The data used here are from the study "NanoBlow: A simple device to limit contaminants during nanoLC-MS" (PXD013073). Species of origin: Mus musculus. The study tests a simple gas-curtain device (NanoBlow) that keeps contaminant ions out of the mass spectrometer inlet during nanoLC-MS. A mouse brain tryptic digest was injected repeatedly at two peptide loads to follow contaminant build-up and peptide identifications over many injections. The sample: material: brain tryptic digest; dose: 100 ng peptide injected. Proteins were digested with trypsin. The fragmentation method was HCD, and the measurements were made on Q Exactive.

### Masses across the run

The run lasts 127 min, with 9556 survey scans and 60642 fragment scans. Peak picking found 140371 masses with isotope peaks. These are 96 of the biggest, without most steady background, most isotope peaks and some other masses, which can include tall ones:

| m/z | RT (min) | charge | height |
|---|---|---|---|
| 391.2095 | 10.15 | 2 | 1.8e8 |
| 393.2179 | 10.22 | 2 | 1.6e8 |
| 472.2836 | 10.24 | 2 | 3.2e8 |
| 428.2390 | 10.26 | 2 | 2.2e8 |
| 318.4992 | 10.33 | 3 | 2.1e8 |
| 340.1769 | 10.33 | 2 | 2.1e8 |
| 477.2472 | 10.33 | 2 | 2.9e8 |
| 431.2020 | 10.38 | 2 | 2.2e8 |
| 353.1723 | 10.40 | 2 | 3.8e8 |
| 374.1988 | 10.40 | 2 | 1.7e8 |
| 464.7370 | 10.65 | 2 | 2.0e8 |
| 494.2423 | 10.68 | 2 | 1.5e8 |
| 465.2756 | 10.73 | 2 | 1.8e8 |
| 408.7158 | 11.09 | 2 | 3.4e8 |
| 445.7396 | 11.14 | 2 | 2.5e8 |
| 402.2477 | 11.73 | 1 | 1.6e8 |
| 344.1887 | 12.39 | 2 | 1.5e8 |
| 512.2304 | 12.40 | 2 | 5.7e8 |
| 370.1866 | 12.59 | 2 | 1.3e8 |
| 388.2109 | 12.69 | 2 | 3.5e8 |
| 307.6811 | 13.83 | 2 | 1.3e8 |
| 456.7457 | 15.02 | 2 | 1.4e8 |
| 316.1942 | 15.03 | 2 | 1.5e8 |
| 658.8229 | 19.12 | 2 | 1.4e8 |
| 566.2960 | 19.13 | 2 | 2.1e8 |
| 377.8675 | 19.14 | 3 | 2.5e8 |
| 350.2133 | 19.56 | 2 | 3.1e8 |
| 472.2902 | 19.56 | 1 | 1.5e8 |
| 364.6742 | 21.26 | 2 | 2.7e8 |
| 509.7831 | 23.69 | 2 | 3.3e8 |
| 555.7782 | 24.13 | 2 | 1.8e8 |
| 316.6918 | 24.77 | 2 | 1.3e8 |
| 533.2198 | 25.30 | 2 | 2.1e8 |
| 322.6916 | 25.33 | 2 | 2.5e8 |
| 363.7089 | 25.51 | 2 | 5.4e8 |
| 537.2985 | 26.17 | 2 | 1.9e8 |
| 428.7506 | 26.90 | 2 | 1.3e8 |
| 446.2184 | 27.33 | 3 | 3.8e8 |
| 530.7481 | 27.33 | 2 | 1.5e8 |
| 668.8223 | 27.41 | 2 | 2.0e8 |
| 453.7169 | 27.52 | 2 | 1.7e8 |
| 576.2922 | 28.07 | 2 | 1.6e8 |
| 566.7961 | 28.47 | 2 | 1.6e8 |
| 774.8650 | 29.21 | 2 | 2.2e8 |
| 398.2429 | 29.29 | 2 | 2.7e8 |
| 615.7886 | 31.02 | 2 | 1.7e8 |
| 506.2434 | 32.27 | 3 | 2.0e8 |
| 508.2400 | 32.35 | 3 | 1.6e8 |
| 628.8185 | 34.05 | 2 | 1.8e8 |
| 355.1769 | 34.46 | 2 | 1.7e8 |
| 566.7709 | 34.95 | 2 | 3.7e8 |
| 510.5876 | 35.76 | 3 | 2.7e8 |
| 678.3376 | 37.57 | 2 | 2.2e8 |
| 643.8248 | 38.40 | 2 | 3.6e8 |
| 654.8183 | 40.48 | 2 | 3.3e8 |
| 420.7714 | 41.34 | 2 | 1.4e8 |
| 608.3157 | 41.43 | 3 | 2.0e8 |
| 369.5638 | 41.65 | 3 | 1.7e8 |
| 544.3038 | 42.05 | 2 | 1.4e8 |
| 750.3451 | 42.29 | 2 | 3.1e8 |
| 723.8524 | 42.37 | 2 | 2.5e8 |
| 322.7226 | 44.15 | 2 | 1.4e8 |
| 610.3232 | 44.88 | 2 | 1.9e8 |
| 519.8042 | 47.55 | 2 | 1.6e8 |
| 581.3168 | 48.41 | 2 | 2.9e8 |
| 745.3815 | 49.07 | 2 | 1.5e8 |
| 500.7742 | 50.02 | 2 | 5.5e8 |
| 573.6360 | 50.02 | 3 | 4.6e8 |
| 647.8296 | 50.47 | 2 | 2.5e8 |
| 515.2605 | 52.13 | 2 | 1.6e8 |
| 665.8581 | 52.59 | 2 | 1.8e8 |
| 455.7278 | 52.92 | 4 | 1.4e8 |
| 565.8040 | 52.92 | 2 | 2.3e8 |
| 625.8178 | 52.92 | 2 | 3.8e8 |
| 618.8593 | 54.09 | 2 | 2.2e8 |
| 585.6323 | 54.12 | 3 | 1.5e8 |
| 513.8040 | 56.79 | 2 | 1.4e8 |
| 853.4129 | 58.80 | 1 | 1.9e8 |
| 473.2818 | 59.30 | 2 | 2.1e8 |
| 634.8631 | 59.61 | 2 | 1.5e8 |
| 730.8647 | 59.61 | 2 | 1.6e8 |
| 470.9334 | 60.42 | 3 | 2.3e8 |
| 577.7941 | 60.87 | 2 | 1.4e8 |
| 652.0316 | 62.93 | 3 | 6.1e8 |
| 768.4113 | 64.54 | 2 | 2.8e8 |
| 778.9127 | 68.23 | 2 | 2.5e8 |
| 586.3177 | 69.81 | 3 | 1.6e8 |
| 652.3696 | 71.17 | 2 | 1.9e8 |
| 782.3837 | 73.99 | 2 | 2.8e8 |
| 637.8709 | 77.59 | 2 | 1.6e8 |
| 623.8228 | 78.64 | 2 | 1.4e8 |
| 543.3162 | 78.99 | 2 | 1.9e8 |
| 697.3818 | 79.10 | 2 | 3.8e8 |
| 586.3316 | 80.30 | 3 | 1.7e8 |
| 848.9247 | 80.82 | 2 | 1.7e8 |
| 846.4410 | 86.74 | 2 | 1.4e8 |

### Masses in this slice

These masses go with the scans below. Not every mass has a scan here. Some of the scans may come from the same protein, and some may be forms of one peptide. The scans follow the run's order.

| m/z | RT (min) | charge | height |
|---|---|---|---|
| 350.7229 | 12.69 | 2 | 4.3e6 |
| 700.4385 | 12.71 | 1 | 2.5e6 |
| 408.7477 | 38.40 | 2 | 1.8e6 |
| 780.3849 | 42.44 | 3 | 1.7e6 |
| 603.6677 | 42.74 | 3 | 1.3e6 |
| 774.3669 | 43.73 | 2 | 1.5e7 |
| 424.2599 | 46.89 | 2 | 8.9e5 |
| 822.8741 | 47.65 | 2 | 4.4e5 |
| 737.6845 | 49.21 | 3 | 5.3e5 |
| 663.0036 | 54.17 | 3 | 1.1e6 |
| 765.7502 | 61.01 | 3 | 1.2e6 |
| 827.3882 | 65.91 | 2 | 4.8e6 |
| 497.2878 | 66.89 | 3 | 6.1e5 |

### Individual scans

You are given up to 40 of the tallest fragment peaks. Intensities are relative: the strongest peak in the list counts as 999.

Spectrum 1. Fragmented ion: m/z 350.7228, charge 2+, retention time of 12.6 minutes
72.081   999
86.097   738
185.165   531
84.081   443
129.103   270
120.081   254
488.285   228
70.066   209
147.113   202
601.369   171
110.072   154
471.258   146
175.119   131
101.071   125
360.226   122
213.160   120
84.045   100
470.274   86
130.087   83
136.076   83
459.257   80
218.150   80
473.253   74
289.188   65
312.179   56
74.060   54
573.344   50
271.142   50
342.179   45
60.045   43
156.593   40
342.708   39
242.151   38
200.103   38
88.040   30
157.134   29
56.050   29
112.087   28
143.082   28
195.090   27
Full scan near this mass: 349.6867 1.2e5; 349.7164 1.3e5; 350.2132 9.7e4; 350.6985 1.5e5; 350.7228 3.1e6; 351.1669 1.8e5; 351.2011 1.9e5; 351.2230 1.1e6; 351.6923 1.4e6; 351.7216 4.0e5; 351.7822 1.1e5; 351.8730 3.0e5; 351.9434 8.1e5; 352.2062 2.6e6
Identified fragments: 147.113 [y1] | 218.150 [y2] | 289.188 [y3] | 360.226 [y4] | 488.285 [y5] | 601.369 [y6] | 213.160 [b2] | 129.103 [y1-H2O] | 130.087 [y1-NH3] | 471.258 [y5-NH3] | 185.165 [a2] | 143.082 [internal AA] | 200.103 [internal QA] | 242.151 [internal LQ] | 271.142 [internal QAA] | 342.179 [internal QAAA] | 72.081 [Imm-V] | 84.045 [Imm-Q-NH3] | 84.081 [Imm-K-NH3] | 86.097 [Imm-L/I] | 101.071 [Imm-Q]
Best hit: VLQAAAK - very strong

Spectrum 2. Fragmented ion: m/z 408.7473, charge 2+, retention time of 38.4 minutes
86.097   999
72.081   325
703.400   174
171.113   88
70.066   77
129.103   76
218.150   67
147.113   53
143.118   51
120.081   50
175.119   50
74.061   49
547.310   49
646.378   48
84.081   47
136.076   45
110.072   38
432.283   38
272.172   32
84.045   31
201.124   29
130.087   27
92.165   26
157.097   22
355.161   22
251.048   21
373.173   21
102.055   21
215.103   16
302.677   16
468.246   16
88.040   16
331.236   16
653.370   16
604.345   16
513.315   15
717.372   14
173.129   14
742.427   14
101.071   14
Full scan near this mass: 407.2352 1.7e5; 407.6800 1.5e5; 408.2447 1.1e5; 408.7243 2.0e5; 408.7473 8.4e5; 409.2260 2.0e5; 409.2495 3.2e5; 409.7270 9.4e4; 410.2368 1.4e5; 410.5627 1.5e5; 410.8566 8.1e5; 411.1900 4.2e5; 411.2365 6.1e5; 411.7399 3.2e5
Identified fragments: 147.113 [y1] | 218.150 [y2] | 331.236 [y3] | 432.283 [y4] | 547.310 [y5] | 646.378 [y6] | 703.400 [y7] | 171.113 [b2] | 129.103 [y1-H2O] | 130.087 [y1-NH3] | 201.124 [y2-NH3] | 468.246 [b5-H2O] | 143.118 [a2] | 157.097 [internal GV] | 215.103 [internal VD] | 373.173 [internal GVDT] | 72.081 [Imm-V] | 74.061 [Imm-T] | 84.081 [Imm-K-NH3] | 86.097 [Imm-L/I] | 88.040 [Imm-D]
Best hit: LGVDTIAK - very strong

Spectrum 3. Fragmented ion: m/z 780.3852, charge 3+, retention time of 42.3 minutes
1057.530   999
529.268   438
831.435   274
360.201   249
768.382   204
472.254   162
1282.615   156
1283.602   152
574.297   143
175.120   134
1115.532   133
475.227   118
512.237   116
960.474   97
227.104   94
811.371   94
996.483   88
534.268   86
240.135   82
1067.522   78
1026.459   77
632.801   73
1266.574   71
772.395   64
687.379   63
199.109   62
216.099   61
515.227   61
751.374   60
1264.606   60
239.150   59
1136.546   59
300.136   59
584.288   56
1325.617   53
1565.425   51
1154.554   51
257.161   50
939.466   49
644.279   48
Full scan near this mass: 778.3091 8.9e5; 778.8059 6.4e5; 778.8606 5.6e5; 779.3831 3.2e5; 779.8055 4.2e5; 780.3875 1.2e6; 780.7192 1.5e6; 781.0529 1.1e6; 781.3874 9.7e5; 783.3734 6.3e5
Identified fragments: 175.120 [y1] | 360.201 [y3] | 475.227 [y4] | 574.297 [y5] | 687.379 [y6] | 831.435 [y8] | 960.474 [y9] | 1057.530 [y10] | 529.268 [y10²⁺] | 257.161 [b2] | 996.483 [b9] | 1067.522 [b10] | 534.268 [b10²⁺] | 1154.554 [b11] | 1282.615 [b12] | 584.288 [y11-H2O²⁺] | 239.150 [b2-H2O] | 240.135 [b2-NH3] | 1136.546 [b11-H2O] | 1264.606 [b12-H2O] | 632.801 [b12-H2O²⁺] | 199.109 [internal PT] | 216.099 [internal SQ] | 227.104 [internal EP] | 300.136 [internal PMA] | 512.237 [internal PPTSE] | 515.227 [internal PMASQ]
Best hit: KQPPTSEPMASQPEGSLVDGQR - very strong

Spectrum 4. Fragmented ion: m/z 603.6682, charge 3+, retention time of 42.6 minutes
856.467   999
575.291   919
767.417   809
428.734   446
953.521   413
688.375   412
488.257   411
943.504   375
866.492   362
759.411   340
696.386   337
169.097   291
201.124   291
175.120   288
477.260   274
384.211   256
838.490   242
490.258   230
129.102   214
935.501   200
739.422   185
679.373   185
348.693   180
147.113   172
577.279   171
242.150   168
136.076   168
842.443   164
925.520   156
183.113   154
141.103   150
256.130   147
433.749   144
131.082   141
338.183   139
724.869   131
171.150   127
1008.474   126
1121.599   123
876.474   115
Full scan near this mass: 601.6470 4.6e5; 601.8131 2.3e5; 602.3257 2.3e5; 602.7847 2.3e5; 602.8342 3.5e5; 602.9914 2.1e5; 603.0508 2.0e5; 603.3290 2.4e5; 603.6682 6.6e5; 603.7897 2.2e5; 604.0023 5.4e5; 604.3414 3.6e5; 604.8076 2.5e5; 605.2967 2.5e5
Identified fragments: 175.120 [y1] | 488.257 [y5] | 575.291 [y6] | 688.375 [y7] | 759.411 [y8] | 856.467 [y9] | 428.734 [y9²⁺] | 943.504 [y10] | 696.386 [b8] | 348.693 [b8²⁺] | 767.417 [b9] | 384.211 [b9²⁺] | 866.492 [b10] | 433.749 [b10²⁺] | 953.521 [b11] | 477.260 [b11²⁺] | 1121.599 [b13] | 935.501 [b11-H2O] | 739.422 [a9] | 838.490 [a10] | 925.520 [a11] | 141.103 [internal PA-CO] | 169.097 [internal PA] | 183.113 [internal SL-H2O] | 201.124 [internal SL] | 242.150 [internal LGA] | 256.130 [internal SPA]
Best hit: RPAGGSLGAVSPALSGGQAR - strong

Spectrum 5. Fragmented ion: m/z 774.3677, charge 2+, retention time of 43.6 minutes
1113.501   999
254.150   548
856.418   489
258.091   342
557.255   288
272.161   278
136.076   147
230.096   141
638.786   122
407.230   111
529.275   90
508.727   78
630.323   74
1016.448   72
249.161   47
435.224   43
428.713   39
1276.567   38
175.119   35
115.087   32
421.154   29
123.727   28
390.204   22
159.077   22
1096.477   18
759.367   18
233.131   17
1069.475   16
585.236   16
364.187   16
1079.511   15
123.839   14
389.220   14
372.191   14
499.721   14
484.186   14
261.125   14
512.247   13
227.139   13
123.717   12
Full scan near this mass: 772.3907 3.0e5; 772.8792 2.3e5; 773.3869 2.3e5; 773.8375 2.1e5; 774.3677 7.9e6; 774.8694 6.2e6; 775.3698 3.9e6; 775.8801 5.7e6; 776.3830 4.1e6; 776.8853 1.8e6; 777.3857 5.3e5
Identified fragments: 175.119 [y1] | 529.275 [y4] | 630.323 [y5] | 759.367 [y6] | 856.418 [y7] | 428.713 [y7²⁺] | 1016.448 [y8] | 508.727 [y8²⁺] | 1113.501 [y9] | 557.255 [y9²⁺] | 1276.567 [y10] | 638.786 [y10²⁺] | 159.077 [b2] | 272.161 [b3] | 435.224 [b4] | 512.247 [y4-NH3] | 499.721 [y8-H2O²⁺] | 1096.477 [y9-NH3] | 254.150 [b3-H2O] | 407.230 [a4] | 230.096 [internal PC(cam)-CO] | 233.131 [internal YP-CO] | 258.091 [internal PC(cam)] | 261.125 [internal YP] | 364.187 [internal SLY] | 421.154 [internal YPC(cam)] | 484.186 [internal PC(cam)PE] | 585.236 [internal PC(cam)PET] | 136.076 [Imm-Y]
Best hit: ASLYPC(cam)PETPQER - very strong

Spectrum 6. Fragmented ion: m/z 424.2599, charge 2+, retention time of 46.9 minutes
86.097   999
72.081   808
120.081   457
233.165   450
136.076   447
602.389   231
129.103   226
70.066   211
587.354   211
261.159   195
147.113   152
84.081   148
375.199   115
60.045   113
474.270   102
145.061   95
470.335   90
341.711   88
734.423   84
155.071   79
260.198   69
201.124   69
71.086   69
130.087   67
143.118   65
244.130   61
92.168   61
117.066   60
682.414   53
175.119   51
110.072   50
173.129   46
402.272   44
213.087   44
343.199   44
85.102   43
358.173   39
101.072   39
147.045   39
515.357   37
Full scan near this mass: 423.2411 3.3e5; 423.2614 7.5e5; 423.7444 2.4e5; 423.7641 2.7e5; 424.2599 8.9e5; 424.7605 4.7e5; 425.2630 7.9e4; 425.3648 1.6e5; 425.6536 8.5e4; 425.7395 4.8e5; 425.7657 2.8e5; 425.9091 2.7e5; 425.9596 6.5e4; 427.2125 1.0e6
Identified fragments: 147.113 [y1] | 375.199 [y3] | 474.270 [y4] | 734.423 [y6] | 261.159 [b2] | 587.354 [b5] | 129.103 [y1-H2O] | 130.087 [y1-NH3] | 244.130 [y2-NH3] | 358.173 [y3-NH3] | 233.165 [a2] | 72.081 [Imm-V] | 84.081 [Imm-K-NH3] | 86.097 [Imm-L/I] | 120.081 [Imm-F]
Best hit: LFLVNNK - very strong

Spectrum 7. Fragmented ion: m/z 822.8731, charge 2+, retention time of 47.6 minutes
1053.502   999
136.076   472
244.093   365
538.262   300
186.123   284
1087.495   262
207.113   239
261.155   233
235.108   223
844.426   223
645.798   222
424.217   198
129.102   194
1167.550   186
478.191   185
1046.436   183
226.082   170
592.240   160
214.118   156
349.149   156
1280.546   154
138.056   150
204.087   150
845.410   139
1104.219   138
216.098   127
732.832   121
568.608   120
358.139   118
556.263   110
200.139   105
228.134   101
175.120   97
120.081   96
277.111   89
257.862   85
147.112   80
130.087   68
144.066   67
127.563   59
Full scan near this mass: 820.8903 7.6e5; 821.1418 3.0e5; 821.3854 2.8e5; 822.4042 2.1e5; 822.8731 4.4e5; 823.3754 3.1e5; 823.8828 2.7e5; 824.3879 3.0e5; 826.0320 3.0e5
Identified fragments: 147.112 [y1] | 261.155 [y2] | 424.217 [y3] | 538.262 [y4] | 1053.502 [y9] | 1167.550 [y10] | 235.108 [b2] | 349.149 [b3] | 478.191 [b4] | 592.240 [b5] | 129.102 [y1-H2O] | 130.087 [y1-NH3] | 732.832 [y13-NH3²⁺] | 207.113 [a2] | 186.123 [internal VN-CO] | 214.118 [internal VN] | 216.098 [internal NE-CO] | 226.082 [internal NE-H2O] | 244.093 [internal NE] | 120.081 [Imm-F] | 136.076 [Imm-Y]
Best hit: YANENPGDFVNYNK - very strong

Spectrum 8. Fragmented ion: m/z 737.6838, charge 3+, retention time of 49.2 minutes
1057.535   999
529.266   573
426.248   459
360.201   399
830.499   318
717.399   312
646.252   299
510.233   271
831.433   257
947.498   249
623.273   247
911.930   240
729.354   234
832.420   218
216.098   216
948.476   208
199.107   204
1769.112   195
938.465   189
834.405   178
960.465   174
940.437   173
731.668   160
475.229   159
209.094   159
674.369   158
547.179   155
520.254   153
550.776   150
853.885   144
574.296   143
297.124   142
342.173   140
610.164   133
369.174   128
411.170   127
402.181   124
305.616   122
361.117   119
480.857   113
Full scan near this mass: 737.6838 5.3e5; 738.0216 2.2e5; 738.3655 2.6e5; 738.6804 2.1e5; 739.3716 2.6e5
Relative to scan 3, the neutral mass is about 128.10 Da lighter. Recurring here: scan 3's y3, y4, y5, y8, y9, y10 and y10²⁺.
Identified fragments: 360.201 [y3] | 475.229 [y4] | 574.296 [y5] | 831.433 [y8] | 960.465 [y9] | 1057.535 [y10] | 529.266 [y10²⁺] | 520.254 [y10-H2O²⁺] | 209.094 [b2-NH3] | 623.273 [b6-NH3]
Best hit: QPPTSEPMASQPEGSLVDGQR - strong

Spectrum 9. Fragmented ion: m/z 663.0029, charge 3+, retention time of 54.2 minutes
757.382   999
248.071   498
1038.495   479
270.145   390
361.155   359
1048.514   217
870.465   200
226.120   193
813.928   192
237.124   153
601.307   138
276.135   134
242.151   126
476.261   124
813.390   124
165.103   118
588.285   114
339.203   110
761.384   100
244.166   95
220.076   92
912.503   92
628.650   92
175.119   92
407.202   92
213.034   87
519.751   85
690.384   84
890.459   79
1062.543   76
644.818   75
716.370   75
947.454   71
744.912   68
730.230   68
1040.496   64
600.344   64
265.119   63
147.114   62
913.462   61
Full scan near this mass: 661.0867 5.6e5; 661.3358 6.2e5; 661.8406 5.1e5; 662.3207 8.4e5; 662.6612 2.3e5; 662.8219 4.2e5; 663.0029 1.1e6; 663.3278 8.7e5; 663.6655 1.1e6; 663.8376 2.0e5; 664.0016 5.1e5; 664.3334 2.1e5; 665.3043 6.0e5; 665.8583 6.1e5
Identified fragments: 175.119 [y1] | 601.307 [y6] | 813.390 [y8] | 407.202 [y8²⁺] | 1038.495 [y10] | 519.751 [y10²⁺] | 588.285 [y11²⁺] | 644.818 [y12²⁺] | 757.382 [y14²⁺] | 813.928 [y15²⁺] | 870.465 [y16²⁺] | 248.071 [b2] | 361.155 [b3] | 220.076 [a2] | 226.120 [internal PQ] | 242.151 [internal QL] | 339.203 [internal LPQ] | 476.261 [internal PQLH]
Best hit: SC(cam)LLPQLHPQPDSGPQGR - very strong

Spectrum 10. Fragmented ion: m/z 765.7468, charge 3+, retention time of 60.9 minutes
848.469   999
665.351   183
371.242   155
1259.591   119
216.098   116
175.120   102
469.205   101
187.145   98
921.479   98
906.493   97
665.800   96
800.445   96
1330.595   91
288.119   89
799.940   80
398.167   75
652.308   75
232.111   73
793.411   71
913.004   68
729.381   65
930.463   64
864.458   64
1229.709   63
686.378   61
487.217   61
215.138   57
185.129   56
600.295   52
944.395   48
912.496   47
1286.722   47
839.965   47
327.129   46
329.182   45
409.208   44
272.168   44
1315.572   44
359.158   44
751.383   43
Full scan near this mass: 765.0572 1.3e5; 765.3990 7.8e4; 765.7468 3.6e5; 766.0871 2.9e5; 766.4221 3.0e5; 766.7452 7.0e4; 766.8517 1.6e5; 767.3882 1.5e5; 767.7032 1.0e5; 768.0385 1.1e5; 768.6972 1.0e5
Identified fragments: 175.120 [y1] | 665.351 [y5] | 793.411 [y6] | 906.493 [y7] | 1229.709 [y10] | 1286.722 [y11] | 799.940 [y15²⁺] | 848.469 [y16²⁺] | 912.496 [y18²⁺] | 185.129 [b2] | 600.295 [b7] | 839.965 [y16-NH3²⁺] | 216.098 [internal GSA] | 288.119 [internal SEA] | 800.445 [y15²⁺ M+1] | 913.004 [y18²⁺ M+1]
Best hit: AISEAGAPPGSAGPLLLQPQQHR - strong

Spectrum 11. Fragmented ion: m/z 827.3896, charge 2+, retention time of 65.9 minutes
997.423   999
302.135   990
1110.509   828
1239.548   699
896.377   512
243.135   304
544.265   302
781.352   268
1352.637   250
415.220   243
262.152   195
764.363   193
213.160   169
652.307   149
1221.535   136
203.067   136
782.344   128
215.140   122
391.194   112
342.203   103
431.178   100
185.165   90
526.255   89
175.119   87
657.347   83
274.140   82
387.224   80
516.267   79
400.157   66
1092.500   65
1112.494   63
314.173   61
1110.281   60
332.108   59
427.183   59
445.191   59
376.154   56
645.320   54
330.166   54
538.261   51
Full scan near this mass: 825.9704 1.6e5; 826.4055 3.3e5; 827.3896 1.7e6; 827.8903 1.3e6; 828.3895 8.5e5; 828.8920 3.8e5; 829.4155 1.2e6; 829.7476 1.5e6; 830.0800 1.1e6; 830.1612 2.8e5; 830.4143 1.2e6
Identified fragments: 175.119 [y1] | 262.152 [y2] | 391.194 [y3] | 538.261 [y4] | 652.307 [y5] | 781.352 [y6] | 896.377 [y7] | 997.423 [y8] | 1110.509 [y9] | 1239.548 [y10] | 1352.637 [y11] | 203.067 [b2] | 302.135 [b3] | 415.220 [b4] | 544.265 [b5] | 657.347 [b6] | 1092.500 [y9-H2O] | 1221.535 [y10-H2O] | 526.255 [b5-H2O] | 274.140 [a3] | 387.224 [a4] | 516.267 [a5] | 185.165 [internal VL-CO] | 213.160 [internal VL] | 215.140 [internal LT] | 243.135 [internal LE] | 330.166 [internal LTD] | 342.203 [internal VLE]
Best hit: SDVLELTDENFESR - very strong

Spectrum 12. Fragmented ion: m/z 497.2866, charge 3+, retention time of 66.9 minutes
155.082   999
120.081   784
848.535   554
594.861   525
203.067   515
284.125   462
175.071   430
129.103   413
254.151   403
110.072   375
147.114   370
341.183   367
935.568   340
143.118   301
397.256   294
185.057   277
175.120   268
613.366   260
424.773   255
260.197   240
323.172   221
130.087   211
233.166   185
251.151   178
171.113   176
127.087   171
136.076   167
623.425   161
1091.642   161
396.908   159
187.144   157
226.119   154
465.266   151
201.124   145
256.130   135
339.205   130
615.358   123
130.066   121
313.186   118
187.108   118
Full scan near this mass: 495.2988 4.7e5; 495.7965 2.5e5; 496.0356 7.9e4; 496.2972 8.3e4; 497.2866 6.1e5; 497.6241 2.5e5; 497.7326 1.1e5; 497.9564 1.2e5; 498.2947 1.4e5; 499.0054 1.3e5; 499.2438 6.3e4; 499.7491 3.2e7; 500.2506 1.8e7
Identified fragments: 147.114 [y1] | 260.197 [y2] | 397.256 [y3] | 623.425 [y5] | 848.535 [y7] | 424.773 [y7²⁺] | 935.568 [y8] | 594.861 [y11²⁺] | 396.908 [y11³⁺] | 203.067 [b2] | 129.103 [y1-H2O] | 130.087 [y1-NH3] | 185.057 [b2-H2O] | 284.125 [b3-H2O] | 175.071 [a2] | 127.087 [internal PG-CO] | 155.082 [internal PG] | 187.108 [internal SV] | 226.119 [internal PQ] | 251.151 [internal LH] | 254.151 [internal VPG] | 339.205 [internal PQL] | 341.183 [internal SVPG] | 110.072 [Imm-H]
Best hit: DSVPGVSPQLLHIK - very strong

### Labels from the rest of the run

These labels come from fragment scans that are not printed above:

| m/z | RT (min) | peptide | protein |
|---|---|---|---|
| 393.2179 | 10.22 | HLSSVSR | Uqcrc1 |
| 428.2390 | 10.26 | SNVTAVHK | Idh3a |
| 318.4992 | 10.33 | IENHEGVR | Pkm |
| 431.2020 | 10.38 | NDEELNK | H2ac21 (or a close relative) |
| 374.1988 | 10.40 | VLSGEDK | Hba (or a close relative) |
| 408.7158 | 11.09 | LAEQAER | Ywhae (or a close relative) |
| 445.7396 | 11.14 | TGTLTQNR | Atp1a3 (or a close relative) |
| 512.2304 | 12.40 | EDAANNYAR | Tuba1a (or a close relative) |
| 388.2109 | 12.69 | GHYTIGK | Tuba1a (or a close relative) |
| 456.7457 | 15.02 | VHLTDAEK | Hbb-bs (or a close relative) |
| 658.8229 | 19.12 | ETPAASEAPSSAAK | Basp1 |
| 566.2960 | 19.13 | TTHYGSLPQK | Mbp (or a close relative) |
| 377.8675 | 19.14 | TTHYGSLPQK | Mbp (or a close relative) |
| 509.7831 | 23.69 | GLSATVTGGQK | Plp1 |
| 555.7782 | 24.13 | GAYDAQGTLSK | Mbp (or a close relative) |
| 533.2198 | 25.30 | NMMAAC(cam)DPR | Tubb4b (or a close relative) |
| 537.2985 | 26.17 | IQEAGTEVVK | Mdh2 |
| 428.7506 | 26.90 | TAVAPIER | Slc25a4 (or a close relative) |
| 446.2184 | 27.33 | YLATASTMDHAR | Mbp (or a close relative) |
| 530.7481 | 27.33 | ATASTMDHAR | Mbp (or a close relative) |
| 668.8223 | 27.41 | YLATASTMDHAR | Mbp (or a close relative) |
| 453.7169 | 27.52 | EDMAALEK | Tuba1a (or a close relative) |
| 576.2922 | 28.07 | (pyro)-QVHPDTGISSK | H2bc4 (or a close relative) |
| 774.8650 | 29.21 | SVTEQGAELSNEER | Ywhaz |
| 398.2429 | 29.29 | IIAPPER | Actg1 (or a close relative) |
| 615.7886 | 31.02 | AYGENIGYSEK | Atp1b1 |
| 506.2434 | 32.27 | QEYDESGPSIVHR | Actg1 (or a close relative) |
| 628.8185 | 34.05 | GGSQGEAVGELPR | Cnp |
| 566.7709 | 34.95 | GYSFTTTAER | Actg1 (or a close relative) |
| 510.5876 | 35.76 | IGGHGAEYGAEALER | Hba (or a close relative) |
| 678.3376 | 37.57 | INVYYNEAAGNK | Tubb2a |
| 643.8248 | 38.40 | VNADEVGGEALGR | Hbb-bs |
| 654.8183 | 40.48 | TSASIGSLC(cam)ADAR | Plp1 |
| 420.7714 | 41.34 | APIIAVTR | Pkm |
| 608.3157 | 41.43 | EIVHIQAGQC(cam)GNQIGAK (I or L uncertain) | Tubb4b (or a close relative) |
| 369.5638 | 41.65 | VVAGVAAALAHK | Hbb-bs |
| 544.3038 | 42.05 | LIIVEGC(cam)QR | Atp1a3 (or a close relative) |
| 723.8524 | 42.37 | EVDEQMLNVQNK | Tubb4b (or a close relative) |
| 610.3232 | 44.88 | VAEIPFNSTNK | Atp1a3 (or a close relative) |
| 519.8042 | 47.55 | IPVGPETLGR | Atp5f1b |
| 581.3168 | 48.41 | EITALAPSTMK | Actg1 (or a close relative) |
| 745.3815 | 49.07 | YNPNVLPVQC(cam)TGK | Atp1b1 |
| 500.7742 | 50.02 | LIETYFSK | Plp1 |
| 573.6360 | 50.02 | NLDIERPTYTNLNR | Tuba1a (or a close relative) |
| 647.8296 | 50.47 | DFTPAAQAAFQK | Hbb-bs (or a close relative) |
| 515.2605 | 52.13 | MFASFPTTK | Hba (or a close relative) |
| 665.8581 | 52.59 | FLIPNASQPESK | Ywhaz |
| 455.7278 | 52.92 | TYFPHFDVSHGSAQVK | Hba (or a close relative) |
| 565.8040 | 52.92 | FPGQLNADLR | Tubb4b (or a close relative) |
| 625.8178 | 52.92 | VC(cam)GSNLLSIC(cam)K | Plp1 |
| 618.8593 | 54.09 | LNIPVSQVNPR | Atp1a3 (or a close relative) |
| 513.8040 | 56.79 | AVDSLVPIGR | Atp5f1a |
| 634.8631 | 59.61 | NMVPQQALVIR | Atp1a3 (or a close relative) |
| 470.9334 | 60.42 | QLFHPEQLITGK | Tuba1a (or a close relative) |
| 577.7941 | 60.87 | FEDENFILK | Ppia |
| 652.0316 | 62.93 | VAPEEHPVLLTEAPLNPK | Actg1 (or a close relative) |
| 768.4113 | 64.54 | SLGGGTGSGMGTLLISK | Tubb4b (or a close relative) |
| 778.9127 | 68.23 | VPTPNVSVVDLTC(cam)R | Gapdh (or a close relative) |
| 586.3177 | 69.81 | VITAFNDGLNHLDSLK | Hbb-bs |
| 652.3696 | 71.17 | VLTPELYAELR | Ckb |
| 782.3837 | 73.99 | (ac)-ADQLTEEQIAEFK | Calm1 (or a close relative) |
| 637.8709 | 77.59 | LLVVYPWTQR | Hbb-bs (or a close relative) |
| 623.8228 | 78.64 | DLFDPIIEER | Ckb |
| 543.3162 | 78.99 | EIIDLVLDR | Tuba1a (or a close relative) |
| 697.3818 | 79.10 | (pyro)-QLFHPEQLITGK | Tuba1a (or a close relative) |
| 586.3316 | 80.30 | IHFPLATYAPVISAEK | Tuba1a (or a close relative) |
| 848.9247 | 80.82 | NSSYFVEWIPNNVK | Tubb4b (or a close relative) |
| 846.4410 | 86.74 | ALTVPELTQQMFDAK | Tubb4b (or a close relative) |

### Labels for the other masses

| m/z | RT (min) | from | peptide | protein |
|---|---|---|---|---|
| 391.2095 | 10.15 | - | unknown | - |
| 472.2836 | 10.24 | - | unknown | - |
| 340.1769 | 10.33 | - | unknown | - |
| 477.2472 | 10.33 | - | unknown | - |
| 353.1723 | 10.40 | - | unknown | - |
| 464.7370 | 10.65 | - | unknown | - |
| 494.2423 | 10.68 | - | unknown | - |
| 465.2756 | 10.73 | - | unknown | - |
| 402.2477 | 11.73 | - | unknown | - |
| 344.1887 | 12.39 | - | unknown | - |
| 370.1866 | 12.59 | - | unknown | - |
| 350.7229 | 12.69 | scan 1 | VLQAAAK | Atp6v0a1 |
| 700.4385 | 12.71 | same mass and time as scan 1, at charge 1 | VLQAAAK | Atp6v0a1 |
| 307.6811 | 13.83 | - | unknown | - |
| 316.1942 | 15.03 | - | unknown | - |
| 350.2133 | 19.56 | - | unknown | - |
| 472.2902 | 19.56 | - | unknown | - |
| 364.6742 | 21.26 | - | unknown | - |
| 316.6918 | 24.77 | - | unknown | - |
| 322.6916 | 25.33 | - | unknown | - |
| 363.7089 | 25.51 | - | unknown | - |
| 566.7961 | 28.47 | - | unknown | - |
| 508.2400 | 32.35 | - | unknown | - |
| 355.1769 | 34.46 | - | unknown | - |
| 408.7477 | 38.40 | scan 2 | LGVDTIAK | Ubxn6 |
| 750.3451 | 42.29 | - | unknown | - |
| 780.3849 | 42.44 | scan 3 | KQPPTSEPMASQPEGSLVDGQR | Sptbn2 |
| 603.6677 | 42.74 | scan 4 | RPAGGSLGAVSPALSGGQAR | Rab12 |
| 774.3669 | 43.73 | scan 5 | ASLYPC(cam)PETPQER | Atp6v0a1 |
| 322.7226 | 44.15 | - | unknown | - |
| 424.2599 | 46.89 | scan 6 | LFLVNNK | Ppp1r7 |
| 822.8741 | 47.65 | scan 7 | YANENPGDFVNYNK | Plcl2 |
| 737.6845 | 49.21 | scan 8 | QPPTSEPMASQPEGSLVDGQR | Sptbn2 |
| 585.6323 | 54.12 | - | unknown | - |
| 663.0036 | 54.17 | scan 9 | SC(cam)LLPQLHPQPDSGPQGR | Rabggta |
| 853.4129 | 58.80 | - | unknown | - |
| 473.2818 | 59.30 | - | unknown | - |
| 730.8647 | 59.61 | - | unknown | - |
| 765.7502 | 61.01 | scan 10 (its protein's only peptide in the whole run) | AISEAGAPPGSAGPLLLQPQQHR | Tmem121b (rests on one peptide) |
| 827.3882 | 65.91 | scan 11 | SDVLELTDENFESR | Pdia3 |
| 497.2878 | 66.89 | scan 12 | DSVPGVSPQLLHIK | Plcl2 |

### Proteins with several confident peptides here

- Scans 1 and 5: 2 peptides of V-type proton ATPase 116 kDa subunit a 1 (Atp6v0a1, Q9Z1G4). These scans cover residues 249-261 and 289-295 of its 839 residues.
- Scans 3 and 8: 2 peptides of Spectrin beta chain (Sptbn2, Q68FG2). These scans cover residues 2096-2117 of its 2388 residues.
- Scans 7 and 12: 2 peptides of Inactive phospholipase C-like protein 2 (Plcl2, Q8K394). These scans cover residues 657-670 and 747-760 of its 1128 residues.